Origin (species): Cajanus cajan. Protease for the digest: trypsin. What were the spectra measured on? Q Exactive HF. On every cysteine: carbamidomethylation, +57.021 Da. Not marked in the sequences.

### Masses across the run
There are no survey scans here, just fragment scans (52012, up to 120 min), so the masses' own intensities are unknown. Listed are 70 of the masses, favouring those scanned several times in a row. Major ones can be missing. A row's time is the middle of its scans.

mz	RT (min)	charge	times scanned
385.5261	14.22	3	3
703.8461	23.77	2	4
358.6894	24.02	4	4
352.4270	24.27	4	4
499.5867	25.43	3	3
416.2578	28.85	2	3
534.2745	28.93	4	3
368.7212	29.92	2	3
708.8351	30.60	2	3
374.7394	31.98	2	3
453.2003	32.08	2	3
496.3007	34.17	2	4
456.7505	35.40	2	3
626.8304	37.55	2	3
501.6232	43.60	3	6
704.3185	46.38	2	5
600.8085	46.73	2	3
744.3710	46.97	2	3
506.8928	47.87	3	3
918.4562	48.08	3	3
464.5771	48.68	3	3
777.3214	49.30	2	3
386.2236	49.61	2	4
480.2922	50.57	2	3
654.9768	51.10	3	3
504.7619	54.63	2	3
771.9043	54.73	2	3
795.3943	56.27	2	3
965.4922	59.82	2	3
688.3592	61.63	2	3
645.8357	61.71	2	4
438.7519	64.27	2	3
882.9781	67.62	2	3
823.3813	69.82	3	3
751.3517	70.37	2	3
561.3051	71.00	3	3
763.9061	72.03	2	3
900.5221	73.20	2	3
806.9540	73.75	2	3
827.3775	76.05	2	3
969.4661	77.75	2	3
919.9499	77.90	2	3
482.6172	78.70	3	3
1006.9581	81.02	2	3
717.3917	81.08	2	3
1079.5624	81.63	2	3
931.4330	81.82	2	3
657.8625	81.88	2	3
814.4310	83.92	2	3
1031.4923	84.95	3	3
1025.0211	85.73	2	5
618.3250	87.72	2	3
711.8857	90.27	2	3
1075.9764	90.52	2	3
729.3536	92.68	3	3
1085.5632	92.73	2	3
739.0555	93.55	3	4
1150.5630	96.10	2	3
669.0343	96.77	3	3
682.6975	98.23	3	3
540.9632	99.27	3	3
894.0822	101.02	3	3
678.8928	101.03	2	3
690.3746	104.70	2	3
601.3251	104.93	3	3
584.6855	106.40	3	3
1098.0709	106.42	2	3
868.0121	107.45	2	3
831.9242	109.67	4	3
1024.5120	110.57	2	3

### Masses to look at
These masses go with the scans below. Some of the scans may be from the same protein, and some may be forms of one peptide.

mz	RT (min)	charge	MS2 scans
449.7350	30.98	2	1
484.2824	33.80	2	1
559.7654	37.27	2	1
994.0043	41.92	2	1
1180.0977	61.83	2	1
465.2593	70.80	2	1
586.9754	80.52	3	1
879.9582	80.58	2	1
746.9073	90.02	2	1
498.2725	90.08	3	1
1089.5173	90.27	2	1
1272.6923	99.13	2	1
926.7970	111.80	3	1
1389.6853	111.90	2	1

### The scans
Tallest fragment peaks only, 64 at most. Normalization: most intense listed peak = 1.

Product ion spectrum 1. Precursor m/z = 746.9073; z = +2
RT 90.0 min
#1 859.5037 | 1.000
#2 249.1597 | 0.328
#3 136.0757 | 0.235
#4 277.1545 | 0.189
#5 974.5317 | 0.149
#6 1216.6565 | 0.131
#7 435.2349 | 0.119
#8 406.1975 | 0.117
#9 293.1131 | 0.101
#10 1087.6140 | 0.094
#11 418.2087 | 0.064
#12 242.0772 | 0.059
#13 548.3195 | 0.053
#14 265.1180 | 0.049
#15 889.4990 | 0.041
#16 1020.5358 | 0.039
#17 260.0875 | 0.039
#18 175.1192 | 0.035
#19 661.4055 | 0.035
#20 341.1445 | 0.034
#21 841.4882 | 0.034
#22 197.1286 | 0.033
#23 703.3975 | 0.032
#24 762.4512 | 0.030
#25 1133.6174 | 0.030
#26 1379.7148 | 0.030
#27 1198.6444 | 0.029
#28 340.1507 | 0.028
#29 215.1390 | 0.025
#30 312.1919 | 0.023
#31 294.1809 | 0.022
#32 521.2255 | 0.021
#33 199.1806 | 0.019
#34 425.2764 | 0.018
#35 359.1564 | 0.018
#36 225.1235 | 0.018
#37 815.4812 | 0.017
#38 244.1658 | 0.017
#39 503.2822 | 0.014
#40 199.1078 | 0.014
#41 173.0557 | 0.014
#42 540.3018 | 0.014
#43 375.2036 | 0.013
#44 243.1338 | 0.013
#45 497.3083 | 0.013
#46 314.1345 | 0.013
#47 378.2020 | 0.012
Ions assigned: 175.1192 y1, 435.2349 y3, 548.3195 y4, 661.4055 y5, 762.4512 y6, 859.5037 y7, 974.5317 y8, 1087.6140 y9, 1216.6565 y10, 1379.7148 y11, 277.1545 b2, 406.1975 b3, 418.2087 y3-17, 841.4882 y7-18, 1198.6444 y10-18, 249.1597 a2, 378.2020 a3, 197.1286 int. TL-18, 199.1078 int. PT, 215.1390 int. TL, 225.1235 int. EI-18, 243.1338 int. EI, 265.1180 int. YE-28, 293.1131 int. YE, 294.1809 int. PTL-18, 312.1919 int. PTL, 314.1345 int. DPT, 425.2764 int. PTLL, 521.2255 int. YEID, 136.0757 imm Y
Peptide call: IYEIDPTLLPYR
Confidence: 99%
From: Glycoside hydrolase family 13 N-terminal domain-containing protein (KK1_010330, A0A151TVK3)

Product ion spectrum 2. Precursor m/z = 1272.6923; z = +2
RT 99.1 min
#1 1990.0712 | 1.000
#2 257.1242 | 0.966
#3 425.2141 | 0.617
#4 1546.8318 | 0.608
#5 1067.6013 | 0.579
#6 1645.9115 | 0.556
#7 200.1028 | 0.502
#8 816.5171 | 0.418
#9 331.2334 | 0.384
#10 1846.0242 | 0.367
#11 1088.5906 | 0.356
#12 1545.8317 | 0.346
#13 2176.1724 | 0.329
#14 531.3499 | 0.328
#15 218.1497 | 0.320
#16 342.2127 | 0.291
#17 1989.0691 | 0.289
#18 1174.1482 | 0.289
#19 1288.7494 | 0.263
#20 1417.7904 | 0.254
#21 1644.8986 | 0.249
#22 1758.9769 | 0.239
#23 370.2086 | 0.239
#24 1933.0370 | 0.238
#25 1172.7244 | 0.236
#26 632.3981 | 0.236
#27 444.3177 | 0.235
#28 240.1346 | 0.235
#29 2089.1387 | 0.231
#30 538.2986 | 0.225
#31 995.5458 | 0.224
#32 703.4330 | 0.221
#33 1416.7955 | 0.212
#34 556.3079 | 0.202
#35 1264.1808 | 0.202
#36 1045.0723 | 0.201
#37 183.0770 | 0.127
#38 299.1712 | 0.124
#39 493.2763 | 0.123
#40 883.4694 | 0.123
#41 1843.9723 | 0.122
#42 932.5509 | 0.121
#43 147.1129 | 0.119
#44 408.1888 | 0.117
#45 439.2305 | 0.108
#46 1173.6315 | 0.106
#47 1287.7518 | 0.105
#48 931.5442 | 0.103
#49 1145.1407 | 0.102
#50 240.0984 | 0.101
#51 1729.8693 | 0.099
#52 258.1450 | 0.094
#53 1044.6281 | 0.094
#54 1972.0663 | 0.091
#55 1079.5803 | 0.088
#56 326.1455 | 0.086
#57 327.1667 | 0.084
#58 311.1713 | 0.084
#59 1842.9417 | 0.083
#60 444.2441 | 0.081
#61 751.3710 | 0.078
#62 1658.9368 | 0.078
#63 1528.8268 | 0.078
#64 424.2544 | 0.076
Ions assigned: none made
Peptide call: no reliable match

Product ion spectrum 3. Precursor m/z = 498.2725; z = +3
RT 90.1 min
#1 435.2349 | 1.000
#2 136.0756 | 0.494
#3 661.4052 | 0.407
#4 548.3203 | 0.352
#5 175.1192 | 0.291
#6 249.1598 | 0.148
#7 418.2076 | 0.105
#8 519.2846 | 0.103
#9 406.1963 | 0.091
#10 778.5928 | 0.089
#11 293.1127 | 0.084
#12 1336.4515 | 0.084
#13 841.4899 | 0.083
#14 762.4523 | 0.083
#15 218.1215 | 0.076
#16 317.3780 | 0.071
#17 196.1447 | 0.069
Same neutral mass as scan 1, at another charge and at about the same time. Recurring here: that scan's b3, y1, y3, y4, y5 and y6.
Ions assigned: 175.1192 y1, 435.2349 y3, 218.1215 y3^2, 548.3203 y4, 661.4052 y5, 762.4523 y6, 406.1963 b3, 519.2846 b4, 418.2076 y3-17, 841.4899 y7-18, 249.1598 a2, 293.1127 int. YE, 136.0756 imm Y
Peptide call: IYEIDPTLLPYR
Confidence: 99%
From: Glycoside hydrolase family 13 N-terminal domain-containing protein (KK1_010330, A0A151TVK3)

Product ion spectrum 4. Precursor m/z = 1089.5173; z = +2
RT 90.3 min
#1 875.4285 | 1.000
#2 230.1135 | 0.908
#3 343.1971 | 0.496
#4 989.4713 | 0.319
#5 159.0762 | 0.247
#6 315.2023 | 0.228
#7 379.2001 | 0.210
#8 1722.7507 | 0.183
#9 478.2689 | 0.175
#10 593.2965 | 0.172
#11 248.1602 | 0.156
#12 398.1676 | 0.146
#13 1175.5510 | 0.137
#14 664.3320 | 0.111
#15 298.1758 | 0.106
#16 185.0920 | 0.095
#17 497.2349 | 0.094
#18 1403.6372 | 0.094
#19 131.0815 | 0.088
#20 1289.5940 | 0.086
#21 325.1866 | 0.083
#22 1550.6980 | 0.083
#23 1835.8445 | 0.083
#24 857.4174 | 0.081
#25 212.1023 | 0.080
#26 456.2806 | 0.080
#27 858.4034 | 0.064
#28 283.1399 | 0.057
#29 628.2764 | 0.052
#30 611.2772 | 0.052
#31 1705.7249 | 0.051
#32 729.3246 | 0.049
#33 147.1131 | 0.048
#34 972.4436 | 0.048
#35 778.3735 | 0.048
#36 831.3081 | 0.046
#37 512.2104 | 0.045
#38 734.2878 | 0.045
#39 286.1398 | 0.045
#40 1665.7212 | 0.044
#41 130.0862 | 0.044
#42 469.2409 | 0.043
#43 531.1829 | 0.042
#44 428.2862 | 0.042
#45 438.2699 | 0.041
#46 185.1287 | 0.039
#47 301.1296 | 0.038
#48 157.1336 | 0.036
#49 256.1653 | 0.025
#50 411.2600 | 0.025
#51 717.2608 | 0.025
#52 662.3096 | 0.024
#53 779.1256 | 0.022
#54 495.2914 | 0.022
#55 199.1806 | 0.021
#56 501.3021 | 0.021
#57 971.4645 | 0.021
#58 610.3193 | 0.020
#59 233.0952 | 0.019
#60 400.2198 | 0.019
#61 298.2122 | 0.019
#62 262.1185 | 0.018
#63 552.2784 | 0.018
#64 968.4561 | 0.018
Ions assigned: 147.1131 y1, 248.1602 y2, 379.2001 y3, 478.2689 y4, 593.2965 y5, 664.3320 y6, 778.3735 y7, 875.4285 y8, 989.4713 y9, 1175.5510 y10, 1289.5940 y11, 1403.6372 y12, 1550.6980 y13, 1665.7212 y14, 1722.7507 y15, 1835.8445 y16, 159.0762 b2, 230.1135 b3, 343.1971 b4, 456.2806 b5, 130.0862 y1-17, 857.4174 y8-18, 858.4034 y8-17, 971.4645 y9-18, 972.4436 y9-17, 1705.7249 y15-17, 212.1023 b3-18, 325.1866 b4-18, 438.2699 b5-18, 495.2914 b6-18, 610.3193 b7-18, 131.0815 a2, 315.2023 a4, 428.2862 a5, 157.1336 int. AL-28, 185.1287 int. AL, 233.0952 int. MT, 256.1653 int. AAL, 262.1185 int. FN, 283.1399 int. PNA, 286.1398 int. IGD, 298.2122 int. ALI, 301.1296 int. NW, 398.1676 int. PNAD, 497.2349 int. PNADV, 628.2764 int. PNADVM
Peptide call: SAALIGDFNNWNPNADVMTK
Confidence: 99%
From: Glycoside hydrolase family 13 N-terminal domain-containing protein (KK1_010330, A0A151TVK3)

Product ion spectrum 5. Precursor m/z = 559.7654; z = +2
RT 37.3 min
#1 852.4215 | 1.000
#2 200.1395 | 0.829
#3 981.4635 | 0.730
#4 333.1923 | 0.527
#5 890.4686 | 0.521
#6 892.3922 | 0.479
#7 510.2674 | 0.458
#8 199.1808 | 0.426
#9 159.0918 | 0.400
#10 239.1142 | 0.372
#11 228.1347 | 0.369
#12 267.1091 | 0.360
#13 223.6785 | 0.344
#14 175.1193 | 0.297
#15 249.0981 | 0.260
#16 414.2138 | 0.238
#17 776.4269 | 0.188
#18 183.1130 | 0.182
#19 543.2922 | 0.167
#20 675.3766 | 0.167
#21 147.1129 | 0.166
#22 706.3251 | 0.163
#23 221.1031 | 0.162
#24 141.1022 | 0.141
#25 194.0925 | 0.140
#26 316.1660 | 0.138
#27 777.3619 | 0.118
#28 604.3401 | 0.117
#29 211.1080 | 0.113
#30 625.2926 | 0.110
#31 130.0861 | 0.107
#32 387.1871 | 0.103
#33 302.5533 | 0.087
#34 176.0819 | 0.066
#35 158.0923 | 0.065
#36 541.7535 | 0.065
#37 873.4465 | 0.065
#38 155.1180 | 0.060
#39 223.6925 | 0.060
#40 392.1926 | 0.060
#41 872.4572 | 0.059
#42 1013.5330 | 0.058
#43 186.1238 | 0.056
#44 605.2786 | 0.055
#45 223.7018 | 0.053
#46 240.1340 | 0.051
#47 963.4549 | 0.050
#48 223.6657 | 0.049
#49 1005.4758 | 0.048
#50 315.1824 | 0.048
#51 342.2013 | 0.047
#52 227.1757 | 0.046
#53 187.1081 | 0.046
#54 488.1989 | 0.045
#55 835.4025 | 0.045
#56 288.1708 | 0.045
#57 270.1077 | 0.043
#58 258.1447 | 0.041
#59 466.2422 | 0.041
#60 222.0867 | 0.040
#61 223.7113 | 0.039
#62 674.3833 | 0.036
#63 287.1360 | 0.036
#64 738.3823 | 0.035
Ions assigned: 175.1193 y1, 510.2674 y4, 625.2926 y5, 738.3823 y6, 852.4215 y8, 981.4635 y9, 267.1091 b2, 158.0923 y1-17, 392.1926 y3-17, 835.4025 y8-17, 963.4549 y9-18, 249.0981 b2-18, 239.1142 a2, 228.1347 int. GGL, 387.1871 int. GLDT
Peptide call: HEGGLDTFSR
Confidence: 99%
From: Glycoside hydrolase family 13 N-terminal domain-containing protein (KK1_010330, A0A151TVK3)

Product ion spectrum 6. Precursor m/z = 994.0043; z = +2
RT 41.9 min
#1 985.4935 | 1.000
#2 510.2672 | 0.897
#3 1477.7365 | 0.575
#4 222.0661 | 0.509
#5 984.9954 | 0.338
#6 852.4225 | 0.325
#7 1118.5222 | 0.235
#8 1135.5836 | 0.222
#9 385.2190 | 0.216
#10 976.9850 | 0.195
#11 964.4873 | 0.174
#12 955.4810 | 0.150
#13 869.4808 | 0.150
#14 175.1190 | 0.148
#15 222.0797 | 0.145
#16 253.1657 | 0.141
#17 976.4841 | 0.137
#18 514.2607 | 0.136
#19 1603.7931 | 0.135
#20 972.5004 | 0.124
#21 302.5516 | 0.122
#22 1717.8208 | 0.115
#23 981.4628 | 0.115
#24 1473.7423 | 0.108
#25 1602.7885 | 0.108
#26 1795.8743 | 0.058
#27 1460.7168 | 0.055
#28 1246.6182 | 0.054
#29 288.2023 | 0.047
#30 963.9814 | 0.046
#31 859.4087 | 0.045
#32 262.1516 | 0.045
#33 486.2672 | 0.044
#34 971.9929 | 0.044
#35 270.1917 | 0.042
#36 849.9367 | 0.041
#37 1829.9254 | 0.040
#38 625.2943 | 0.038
Relative to scan 5, the neutral mass is about 868.48 Da heavier. The peaks in common include scan 5's y1, y4, y5, y8 and y9. Shifted by that mass: scan 5's b2 to 1135.5836 (b9 here).
Ions assigned: 175.1190 y1, 262.1516 y2, 510.2672 y4, 625.2943 y5, 852.4225 y8, 981.4628 y9, 1118.5222 y10, 1246.6182 y11, 1473.7423 y13, 1602.7885 y14, 1717.8208 y15, 859.4087 y15^2, 270.1917 b2, 385.2190 b3, 514.2607 b4, 869.4808 b7, 1135.5836 b9, 1477.7365 b13, 253.1657 b2-17, 1460.7168 b13-17, 1795.8743 b16-17, 486.2672 a4, 984.9954 precursor-18^2, 985.4935 precursor-17^2, 1603.7931 y14 iso1
Peptide call: LRDEINKHEGGLDTFSR
Confidence: 99%
From: Glycoside hydrolase family 13 N-terminal domain-containing protein (KK1_010330, A0A151TVK3)

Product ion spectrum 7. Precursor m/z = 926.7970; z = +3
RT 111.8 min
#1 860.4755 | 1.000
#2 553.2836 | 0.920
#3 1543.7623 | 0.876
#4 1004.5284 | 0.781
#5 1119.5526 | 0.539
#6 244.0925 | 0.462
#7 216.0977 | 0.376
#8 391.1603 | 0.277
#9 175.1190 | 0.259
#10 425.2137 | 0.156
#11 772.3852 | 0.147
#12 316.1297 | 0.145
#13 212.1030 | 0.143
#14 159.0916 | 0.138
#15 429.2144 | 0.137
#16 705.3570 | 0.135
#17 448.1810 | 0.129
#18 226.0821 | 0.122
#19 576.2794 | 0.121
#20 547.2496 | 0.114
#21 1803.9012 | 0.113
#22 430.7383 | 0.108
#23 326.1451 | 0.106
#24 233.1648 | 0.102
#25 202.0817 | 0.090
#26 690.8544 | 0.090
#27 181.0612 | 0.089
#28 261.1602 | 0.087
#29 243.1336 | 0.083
Ions assigned: 175.1190 y1, 553.2836 y5, 860.4755 y8, 430.7383 y8^2, 1004.5284 y10, 1119.5526 y11, 1543.7623 y15, 772.3852 y15^2, 1803.9012 y17, 244.0925 b2, 391.1603 b3, 448.1810 b4, 547.2496 b5, 226.0821 b2-18, 216.0977 a2, 212.1030 int. PN, 233.1648 int. IF-28, 243.1336 int. EI, 261.1602 int. IF, 316.1297 int. WE, 326.1451 int. PNN, 425.2137 int. PNNV, 429.2144 int. WEI, 576.2794 int. WEIF, 159.0916 imm W
Peptide call: NEFGVWEIFLPNNVDGSPPIPHGSR
Confidence: 90%
From: Glycoside hydrolase family 13 N-terminal domain-containing protein (KK1_010330, A0A151TVK3)

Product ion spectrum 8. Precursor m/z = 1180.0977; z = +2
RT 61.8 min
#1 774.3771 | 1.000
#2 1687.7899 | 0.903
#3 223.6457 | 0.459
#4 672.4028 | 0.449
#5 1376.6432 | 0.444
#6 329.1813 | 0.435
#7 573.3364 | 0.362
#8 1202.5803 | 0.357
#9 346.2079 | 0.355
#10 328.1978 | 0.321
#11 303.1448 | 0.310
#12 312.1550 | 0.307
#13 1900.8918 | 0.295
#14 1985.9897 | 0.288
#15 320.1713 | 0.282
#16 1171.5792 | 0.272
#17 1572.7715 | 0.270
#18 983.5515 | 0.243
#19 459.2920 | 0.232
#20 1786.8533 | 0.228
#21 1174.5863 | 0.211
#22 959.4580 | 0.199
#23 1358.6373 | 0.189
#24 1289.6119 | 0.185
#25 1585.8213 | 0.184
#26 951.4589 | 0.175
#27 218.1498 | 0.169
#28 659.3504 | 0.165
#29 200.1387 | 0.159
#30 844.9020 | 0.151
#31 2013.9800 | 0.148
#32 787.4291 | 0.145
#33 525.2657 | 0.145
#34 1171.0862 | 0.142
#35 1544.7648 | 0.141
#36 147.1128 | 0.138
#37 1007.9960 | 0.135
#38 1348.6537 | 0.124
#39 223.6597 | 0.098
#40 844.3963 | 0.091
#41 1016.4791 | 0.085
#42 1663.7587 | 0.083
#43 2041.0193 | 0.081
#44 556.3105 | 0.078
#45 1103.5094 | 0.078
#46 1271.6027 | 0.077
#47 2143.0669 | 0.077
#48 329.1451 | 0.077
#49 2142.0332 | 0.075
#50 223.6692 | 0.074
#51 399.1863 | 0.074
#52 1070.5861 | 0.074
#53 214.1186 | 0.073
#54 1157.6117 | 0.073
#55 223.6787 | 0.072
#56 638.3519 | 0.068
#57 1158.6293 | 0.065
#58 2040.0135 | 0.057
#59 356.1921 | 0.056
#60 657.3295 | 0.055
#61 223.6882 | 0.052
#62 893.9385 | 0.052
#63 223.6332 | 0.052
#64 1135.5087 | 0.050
Ions assigned: 147.1128 y1, 218.1498 y2, 346.2079 y3, 459.2920 y4, 573.3364 y5, 672.4028 y6, 787.4291 y7, 983.5515 y9, 1070.5861 y10, 1157.6117 y11, 1585.8213 y16, 2040.0135 y20, 320.1713 b2, 659.3504 b5, 774.3771 b6, 959.4580 b8, 1016.4791 b9, 1103.5094 b10, 1202.5803 b11, 1289.6119 b12, 1376.6432 b13, 1572.7715 b15, 1687.7899 b16, 844.3963 b16^2, 1786.8533 b17, 893.9385 b17^2, 1900.8918 b18, 2013.9800 b19, 2142.0332 b20, 200.1387 y2-18, 328.1978 y3-18, 329.1813 y3-17, 556.3105 y5-17, 303.1448 b2-17, 1271.6027 b12-18, 1358.6373 b13-18, 1174.5863 a11, 1348.6537 a13, 1544.7648 a15, 1985.9897 a19, 1171.0862 precursor-18^2, 1171.5792 precursor-17^2, 214.1186 int. VN, 312.1550 int. PVD, 329.1451 int. DVN, 356.1921 int. NIQ, 399.1863 int. SPVD, 525.2657 int. PVDVN, 638.3519 int. PVDVNI, 844.9020 b16^2 iso1, 2041.0193 y20 iso1
Peptide call: YRPIEDGQGSVSSPVDVNIQAK
Confidence: 99%
From: Glycoside hydrolase family 13 N-terminal domain-containing protein (KK1_010330, A0A151TVK3)

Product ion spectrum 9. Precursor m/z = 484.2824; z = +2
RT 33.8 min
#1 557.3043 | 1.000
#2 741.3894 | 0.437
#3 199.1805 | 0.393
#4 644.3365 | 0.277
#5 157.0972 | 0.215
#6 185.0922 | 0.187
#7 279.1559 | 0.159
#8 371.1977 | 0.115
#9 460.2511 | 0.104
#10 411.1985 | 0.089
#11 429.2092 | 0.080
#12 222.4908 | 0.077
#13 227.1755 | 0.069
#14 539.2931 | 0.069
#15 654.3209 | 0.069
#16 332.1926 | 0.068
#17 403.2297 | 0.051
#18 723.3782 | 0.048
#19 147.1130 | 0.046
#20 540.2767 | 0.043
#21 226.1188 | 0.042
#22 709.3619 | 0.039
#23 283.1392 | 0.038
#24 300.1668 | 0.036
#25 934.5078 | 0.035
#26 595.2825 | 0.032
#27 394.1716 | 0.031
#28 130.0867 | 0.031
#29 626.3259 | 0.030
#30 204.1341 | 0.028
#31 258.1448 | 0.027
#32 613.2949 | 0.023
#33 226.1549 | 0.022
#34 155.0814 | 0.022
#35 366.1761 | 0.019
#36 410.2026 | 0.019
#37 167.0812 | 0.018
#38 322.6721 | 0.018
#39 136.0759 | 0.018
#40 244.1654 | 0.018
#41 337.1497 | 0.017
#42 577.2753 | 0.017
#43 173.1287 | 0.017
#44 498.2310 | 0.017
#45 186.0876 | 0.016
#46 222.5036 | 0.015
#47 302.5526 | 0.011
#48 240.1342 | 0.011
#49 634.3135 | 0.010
Ions assigned: 147.1130 y1, 332.1926 y3, 403.2297 y4, 460.2511 y5, 557.3043 y6, 279.1559 y6^2, 644.3365 y7, 322.6721 y7^2, 741.3894 y8, 371.1977 y8^2, 227.1755 b2, 130.0867 y1-17, 258.1448 y2-17, 540.2767 y6-17, 626.3259 y7-18, 723.3782 y8-18, 199.1805 a2, 155.0814 int. PG, 157.0972 int. PS-28, 167.0812 int. PS-18, 185.0922 int. PS, 186.0876 int. GQ, 226.1188 int. PGA, 283.1392 int. PGAG, 410.2026 int. PSPGA, 411.1985 int. PGAGQ
Peptide call: IIPSPGAGQK
Confidence: 99%
From: Glycoside hydrolase family 13 N-terminal domain-containing protein (KK1_010330, A0A151TVK3)

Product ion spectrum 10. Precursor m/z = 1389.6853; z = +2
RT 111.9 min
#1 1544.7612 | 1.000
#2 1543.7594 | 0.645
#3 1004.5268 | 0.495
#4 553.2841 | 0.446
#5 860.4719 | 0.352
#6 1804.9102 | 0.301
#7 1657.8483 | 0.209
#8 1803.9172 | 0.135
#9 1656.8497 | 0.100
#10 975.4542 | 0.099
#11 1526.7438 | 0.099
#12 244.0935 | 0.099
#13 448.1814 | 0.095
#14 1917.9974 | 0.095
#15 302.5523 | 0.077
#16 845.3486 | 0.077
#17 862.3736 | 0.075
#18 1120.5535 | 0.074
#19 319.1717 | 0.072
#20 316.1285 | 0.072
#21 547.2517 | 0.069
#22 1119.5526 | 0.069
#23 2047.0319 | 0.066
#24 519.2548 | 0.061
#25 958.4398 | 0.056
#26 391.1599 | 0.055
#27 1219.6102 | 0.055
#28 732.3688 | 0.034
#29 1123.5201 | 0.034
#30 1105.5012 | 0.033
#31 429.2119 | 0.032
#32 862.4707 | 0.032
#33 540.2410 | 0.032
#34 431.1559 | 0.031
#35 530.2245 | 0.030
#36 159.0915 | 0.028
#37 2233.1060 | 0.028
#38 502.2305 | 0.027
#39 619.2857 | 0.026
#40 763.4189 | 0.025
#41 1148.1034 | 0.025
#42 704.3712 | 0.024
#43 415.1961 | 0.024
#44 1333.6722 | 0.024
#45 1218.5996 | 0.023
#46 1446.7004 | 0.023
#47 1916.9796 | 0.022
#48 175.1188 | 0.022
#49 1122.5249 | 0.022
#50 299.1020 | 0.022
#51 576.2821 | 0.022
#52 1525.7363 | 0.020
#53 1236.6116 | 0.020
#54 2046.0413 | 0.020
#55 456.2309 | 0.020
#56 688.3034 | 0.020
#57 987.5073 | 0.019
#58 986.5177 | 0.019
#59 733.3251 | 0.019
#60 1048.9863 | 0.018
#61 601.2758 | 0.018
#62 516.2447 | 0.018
The same neutral mass as scan 7, at another charge and at about the same time. The peaks in common include that scan's b5, y1, y5, y8, y10, y11, y15 and y17.
Ions assigned: 175.1188 y1, 319.1717 y3, 456.2309 y4, 553.2841 y5, 763.4189 y7, 860.4719 y8, 1004.5268 y10, 1119.5526 y11, 1543.7594 y15, 1656.8497 y16, 1803.9172 y17, 1916.9796 y18, 2046.0413 y19, 244.0935 b2, 391.1599 b3, 448.1814 b4, 547.2517 b5, 733.3251 b6, 862.3736 b7, 975.4542 b8, 1122.5249 b9, 1446.7004 b12, 986.5177 y10-18, 987.5073 y10-17, 1525.7363 y15-18, 1526.7438 y15-17, 431.1559 b4-17, 530.2245 b5-17, 845.3486 b7-17, 958.4398 b8-17, 1105.5012 b9-17, 519.2548 a5, 316.1285 int. WE, 415.1961 int. VWE, 429.2119 int. WEI, 540.2410 int. PNNVD, 576.2821 int. WEIF, 159.0915 imm W, 1120.5535 y11 iso1, 1544.7612 y15 iso1
Peptide call: NEFGVWEIFLPNNVDGSPPIPHGSR
Confidence: 99%
From: Glycoside hydrolase family 13 N-terminal domain-containing protein (KK1_010330, A0A151TVK3)

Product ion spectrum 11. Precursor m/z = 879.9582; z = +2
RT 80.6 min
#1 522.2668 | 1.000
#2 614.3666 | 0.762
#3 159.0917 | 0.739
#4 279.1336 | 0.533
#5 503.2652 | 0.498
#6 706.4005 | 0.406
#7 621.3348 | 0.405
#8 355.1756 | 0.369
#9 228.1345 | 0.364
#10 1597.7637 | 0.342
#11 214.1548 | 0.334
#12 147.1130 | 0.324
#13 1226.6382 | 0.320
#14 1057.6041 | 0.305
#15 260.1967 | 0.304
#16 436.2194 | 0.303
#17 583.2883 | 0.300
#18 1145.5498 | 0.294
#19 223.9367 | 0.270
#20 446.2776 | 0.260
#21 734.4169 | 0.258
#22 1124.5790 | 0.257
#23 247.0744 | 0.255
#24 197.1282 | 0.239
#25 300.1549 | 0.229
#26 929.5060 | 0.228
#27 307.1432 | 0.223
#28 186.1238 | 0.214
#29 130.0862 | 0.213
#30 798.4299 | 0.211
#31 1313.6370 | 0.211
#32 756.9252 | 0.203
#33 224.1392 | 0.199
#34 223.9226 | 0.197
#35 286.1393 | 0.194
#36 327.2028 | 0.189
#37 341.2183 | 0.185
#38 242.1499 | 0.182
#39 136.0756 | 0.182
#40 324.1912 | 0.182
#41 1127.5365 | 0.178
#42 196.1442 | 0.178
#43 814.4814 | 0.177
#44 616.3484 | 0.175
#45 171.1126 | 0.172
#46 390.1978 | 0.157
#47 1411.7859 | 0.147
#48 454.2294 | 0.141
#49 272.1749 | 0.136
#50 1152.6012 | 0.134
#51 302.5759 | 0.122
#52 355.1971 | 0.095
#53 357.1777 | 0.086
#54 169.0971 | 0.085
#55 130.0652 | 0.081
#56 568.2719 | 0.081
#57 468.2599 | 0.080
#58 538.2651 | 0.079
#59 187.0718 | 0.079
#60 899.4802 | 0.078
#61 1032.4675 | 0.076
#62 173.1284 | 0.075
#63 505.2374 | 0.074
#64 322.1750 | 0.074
Ions assigned: 147.1130 y1, 260.1967 y2, 446.2776 y3, 614.3666 y5, 814.4814 y7, 929.5060 y8, 1057.6041 y9, 1411.7859 y13, 706.4005 y13^2, 756.9252 y14^2, 247.0744 b2, 1032.4675 b10, 1145.5498 b11, 1313.6370 b13, 130.0862 y1-17, 1127.5365 b11-18, 286.1393 int. TPS, 355.1756 int. PAW, 355.1971 int. PSGI, 468.2599 int. IPAW, 159.0917 imm W
Peptide call: MDTPSGIKDSIPAWIK
Confidence: 99%
From: Glycoside hydrolase family 13 N-terminal domain-containing protein (KK1_010330, A0A151TVK3)

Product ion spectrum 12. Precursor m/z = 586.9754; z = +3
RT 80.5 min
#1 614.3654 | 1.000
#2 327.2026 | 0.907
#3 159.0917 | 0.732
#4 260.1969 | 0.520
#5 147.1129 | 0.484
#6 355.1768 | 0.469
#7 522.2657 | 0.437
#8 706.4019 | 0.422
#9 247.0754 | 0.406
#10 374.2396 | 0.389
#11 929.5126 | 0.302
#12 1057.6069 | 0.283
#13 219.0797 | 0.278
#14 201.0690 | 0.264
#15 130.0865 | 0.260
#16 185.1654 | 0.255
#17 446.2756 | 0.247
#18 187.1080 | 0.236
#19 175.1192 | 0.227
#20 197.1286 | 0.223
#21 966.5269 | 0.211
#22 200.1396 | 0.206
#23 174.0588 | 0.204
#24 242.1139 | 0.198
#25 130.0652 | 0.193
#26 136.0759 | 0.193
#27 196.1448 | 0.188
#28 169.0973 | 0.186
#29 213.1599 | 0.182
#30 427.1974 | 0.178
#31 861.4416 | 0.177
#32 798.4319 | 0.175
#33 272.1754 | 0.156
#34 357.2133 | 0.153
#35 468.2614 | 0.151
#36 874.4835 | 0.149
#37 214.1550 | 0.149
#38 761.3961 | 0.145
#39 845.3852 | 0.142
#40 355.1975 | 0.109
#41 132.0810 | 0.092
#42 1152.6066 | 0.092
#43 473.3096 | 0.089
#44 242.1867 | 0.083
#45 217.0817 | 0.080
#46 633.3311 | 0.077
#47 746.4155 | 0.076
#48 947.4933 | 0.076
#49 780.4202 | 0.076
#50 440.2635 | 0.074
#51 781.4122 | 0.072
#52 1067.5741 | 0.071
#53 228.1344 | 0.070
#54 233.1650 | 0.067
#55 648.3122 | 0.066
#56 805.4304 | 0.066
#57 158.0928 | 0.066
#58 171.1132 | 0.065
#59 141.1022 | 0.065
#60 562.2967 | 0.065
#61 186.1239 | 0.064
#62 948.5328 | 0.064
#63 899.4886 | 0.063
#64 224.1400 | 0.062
The same neutral mass as scan 11, at another charge and at about the same time. The peaks in common include scan 11's b2, y1, y2, y3, y5, y8, y9 and y13^2.
Ions assigned: 147.1129 y1, 260.1969 y2, 446.2756 y3, 614.3654 y5, 929.5126 y8, 1057.6069 y9, 706.4019 y13^2, 247.0754 b2, 130.0865 y1-17, 242.1867 y2-18, 805.4304 y15-18^2, 648.3122 b13-18^2, 219.0797 a2, 242.1139 int. PSG, 355.1768 int. PAW, 355.1975 int. PSGI, 357.2133 int. IKD, 468.2614 int. IPAW, 159.0917 imm W
Peptide call: MDTPSGIKDSIPAWIK
Confidence: 99%
From: Glycoside hydrolase family 13 N-terminal domain-containing protein (KK1_010330, A0A151TVK3)

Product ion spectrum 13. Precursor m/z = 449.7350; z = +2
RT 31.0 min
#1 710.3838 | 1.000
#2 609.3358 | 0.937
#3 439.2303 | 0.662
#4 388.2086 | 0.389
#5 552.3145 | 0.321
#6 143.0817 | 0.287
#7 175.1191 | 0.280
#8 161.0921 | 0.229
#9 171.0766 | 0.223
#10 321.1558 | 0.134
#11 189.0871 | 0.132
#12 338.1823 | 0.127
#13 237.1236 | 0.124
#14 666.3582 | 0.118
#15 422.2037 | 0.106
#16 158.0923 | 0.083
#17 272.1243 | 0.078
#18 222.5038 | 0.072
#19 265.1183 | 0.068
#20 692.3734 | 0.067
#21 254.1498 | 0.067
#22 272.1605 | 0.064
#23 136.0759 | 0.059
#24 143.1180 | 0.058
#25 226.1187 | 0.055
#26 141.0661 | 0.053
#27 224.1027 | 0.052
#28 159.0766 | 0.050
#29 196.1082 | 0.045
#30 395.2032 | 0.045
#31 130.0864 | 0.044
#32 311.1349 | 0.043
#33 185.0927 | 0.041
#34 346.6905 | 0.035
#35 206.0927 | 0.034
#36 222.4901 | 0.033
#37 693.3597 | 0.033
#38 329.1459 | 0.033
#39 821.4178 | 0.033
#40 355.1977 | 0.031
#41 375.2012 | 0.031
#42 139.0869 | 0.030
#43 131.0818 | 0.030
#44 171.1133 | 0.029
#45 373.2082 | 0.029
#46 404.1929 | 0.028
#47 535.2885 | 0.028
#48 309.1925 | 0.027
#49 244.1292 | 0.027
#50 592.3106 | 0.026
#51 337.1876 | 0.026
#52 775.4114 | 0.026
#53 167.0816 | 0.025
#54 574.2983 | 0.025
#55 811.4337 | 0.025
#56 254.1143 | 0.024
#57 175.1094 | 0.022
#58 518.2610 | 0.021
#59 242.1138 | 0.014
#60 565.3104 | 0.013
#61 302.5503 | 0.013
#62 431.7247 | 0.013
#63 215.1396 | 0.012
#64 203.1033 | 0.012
Ions assigned: 175.1191 y1, 338.1823 y2, 439.2303 y3, 552.3145 y4, 609.3358 y5, 710.3838 y6, 811.4337 y7, 189.0871 b2, 158.0923 y1-17, 321.1558 y2-17, 422.2037 y3-17, 535.2885 y4-17, 592.3106 y5-17, 692.3734 y6-18, 693.3597 y6-17, 346.6905 y6-18^2, 171.0766 b2-18, 272.1243 b3-18, 329.1459 b4-18, 161.0921 a2, 131.0818 int. TG-28, 141.0661 int. TG-18, 143.1180 int. GI-28, 159.0766 int. TG, 171.1133 int. GI, 175.1094 int. TT-28, 185.0927 int. TT-18, 203.1033 int. TT, 215.1396 int. IT, 237.1236 int. TY-28, 254.1498 int. TGI-18, 265.1183 int. TY, 272.1605 int. TGI, 373.2082 int. TTGI, 136.0759 imm Y
Peptide call: STTGITYR
Confidence: 99%
From: Glycoside hydrolase family 13 N-terminal domain-containing protein (KK1_010330, A0A151TVK3)

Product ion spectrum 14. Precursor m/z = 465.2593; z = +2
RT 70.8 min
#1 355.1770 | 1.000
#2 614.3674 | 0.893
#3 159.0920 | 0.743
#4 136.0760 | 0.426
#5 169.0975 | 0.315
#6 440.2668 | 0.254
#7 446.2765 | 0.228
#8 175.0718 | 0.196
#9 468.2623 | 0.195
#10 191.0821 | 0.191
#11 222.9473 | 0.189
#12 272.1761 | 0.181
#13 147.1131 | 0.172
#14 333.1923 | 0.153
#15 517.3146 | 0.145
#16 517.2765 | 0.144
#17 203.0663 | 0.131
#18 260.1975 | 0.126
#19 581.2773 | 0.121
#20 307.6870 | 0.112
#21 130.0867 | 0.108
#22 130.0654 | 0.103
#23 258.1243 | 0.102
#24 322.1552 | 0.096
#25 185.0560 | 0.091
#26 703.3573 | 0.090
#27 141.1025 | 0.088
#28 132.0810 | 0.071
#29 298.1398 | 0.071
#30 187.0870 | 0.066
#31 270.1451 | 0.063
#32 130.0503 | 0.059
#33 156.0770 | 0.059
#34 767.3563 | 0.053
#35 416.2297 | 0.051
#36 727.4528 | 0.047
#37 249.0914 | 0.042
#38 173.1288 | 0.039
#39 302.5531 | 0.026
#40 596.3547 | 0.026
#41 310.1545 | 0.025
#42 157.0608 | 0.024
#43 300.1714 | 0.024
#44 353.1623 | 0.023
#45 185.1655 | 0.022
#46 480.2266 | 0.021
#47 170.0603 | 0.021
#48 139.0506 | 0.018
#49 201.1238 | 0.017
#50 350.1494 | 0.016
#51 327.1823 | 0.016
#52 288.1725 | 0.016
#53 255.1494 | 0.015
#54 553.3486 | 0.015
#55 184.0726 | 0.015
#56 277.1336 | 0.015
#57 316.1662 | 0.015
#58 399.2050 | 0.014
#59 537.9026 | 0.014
Compared with scan 11, the neutral mass is about 829.40 Da lighter. Recurring here: scan 11's y1, y2, y3 and y5. Shifted by that mass: that scan's b10 to 203.0663 (b2 here).
Ions assigned: 147.1131 y1, 260.1975 y2, 446.2765 y3, 517.3146 y4, 614.3674 y5, 307.6870 y5^2, 727.4528 y6, 203.0663 b2, 130.0867 y1-17, 185.0560 b2-18, 298.1398 b3-18, 175.0718 a2, 141.1025 int. PA-28, 169.0975 int. PA, 173.1288 int. SI-28, 201.1238 int. SI, 258.1243 int. AW, 272.1761 int. WI-28, 300.1714 int. WI, 355.1770 int. PAW, 468.2623 int. IPAW, 159.0920 imm W
Peptide call: DSIPAWIK
Confidence: 99%
From: Glycoside hydrolase family 13 N-terminal domain-containing protein (KK1_010330, A0A151TVK3)

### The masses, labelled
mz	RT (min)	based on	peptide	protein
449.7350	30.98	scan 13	STTGITYR	Glycoside hydrolase family 13 N-terminal domain-containing protein (A0A151TVK3)
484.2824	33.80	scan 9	IIPSPGAGQK	Glycoside hydrolase family 13 N-terminal domain-containing protein (A0A151TVK3)
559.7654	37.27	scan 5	HEGGLDTFSR	Glycoside hydrolase family 13 N-terminal domain-containing protein (A0A151TVK3)
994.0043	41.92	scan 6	LRDEINKHEGGLDTFSR	Glycoside hydrolase family 13 N-terminal domain-containing protein (A0A151TVK3)
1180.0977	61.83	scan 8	YRPIEDGQGSVSSPVDVNIQAK	Glycoside hydrolase family 13 N-terminal domain-containing protein (A0A151TVK3)
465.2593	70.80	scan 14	DSIPAWIK	Glycoside hydrolase family 13 N-terminal domain-containing protein (A0A151TVK3)
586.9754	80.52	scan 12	MDTPSGIKDSIPAWIK	Glycoside hydrolase family 13 N-terminal domain-containing protein (A0A151TVK3)
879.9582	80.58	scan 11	MDTPSGIKDSIPAWIK	Glycoside hydrolase family 13 N-terminal domain-containing protein (A0A151TVK3)
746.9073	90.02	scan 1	IYEIDPTLLPYR	Glycoside hydrolase family 13 N-terminal domain-containing protein (A0A151TVK3)
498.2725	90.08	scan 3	IYEIDPTLLPYR	Glycoside hydrolase family 13 N-terminal domain-containing protein (A0A151TVK3)
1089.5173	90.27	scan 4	SAALIGDFNNWNPNADVMTK	Glycoside hydrolase family 13 N-terminal domain-containing protein (A0A151TVK3)
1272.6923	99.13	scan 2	unassigned	-
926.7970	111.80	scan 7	NEFGVWEIFLPNNVDGSPPIPHGSR	Glycoside hydrolase family 13 N-terminal domain-containing protein (A0A151TVK3)
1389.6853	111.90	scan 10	NEFGVWEIFLPNNVDGSPPIPHGSR	Glycoside hydrolase family 13 N-terminal domain-containing protein (A0A151TVK3)

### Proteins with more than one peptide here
- Scans 1, 3, 4, 5, 6, 7, 8, 9, 10, 11, 12, 13 and 14: 10 peptides of Glycoside hydrolase family 13 N-terminal domain-containing protein (KK1_010330, A0A151TVK3). These scans cover residues 114-135, 156-177, 190-206, 216-223, 231-275 and 280-295 of its 323 residues.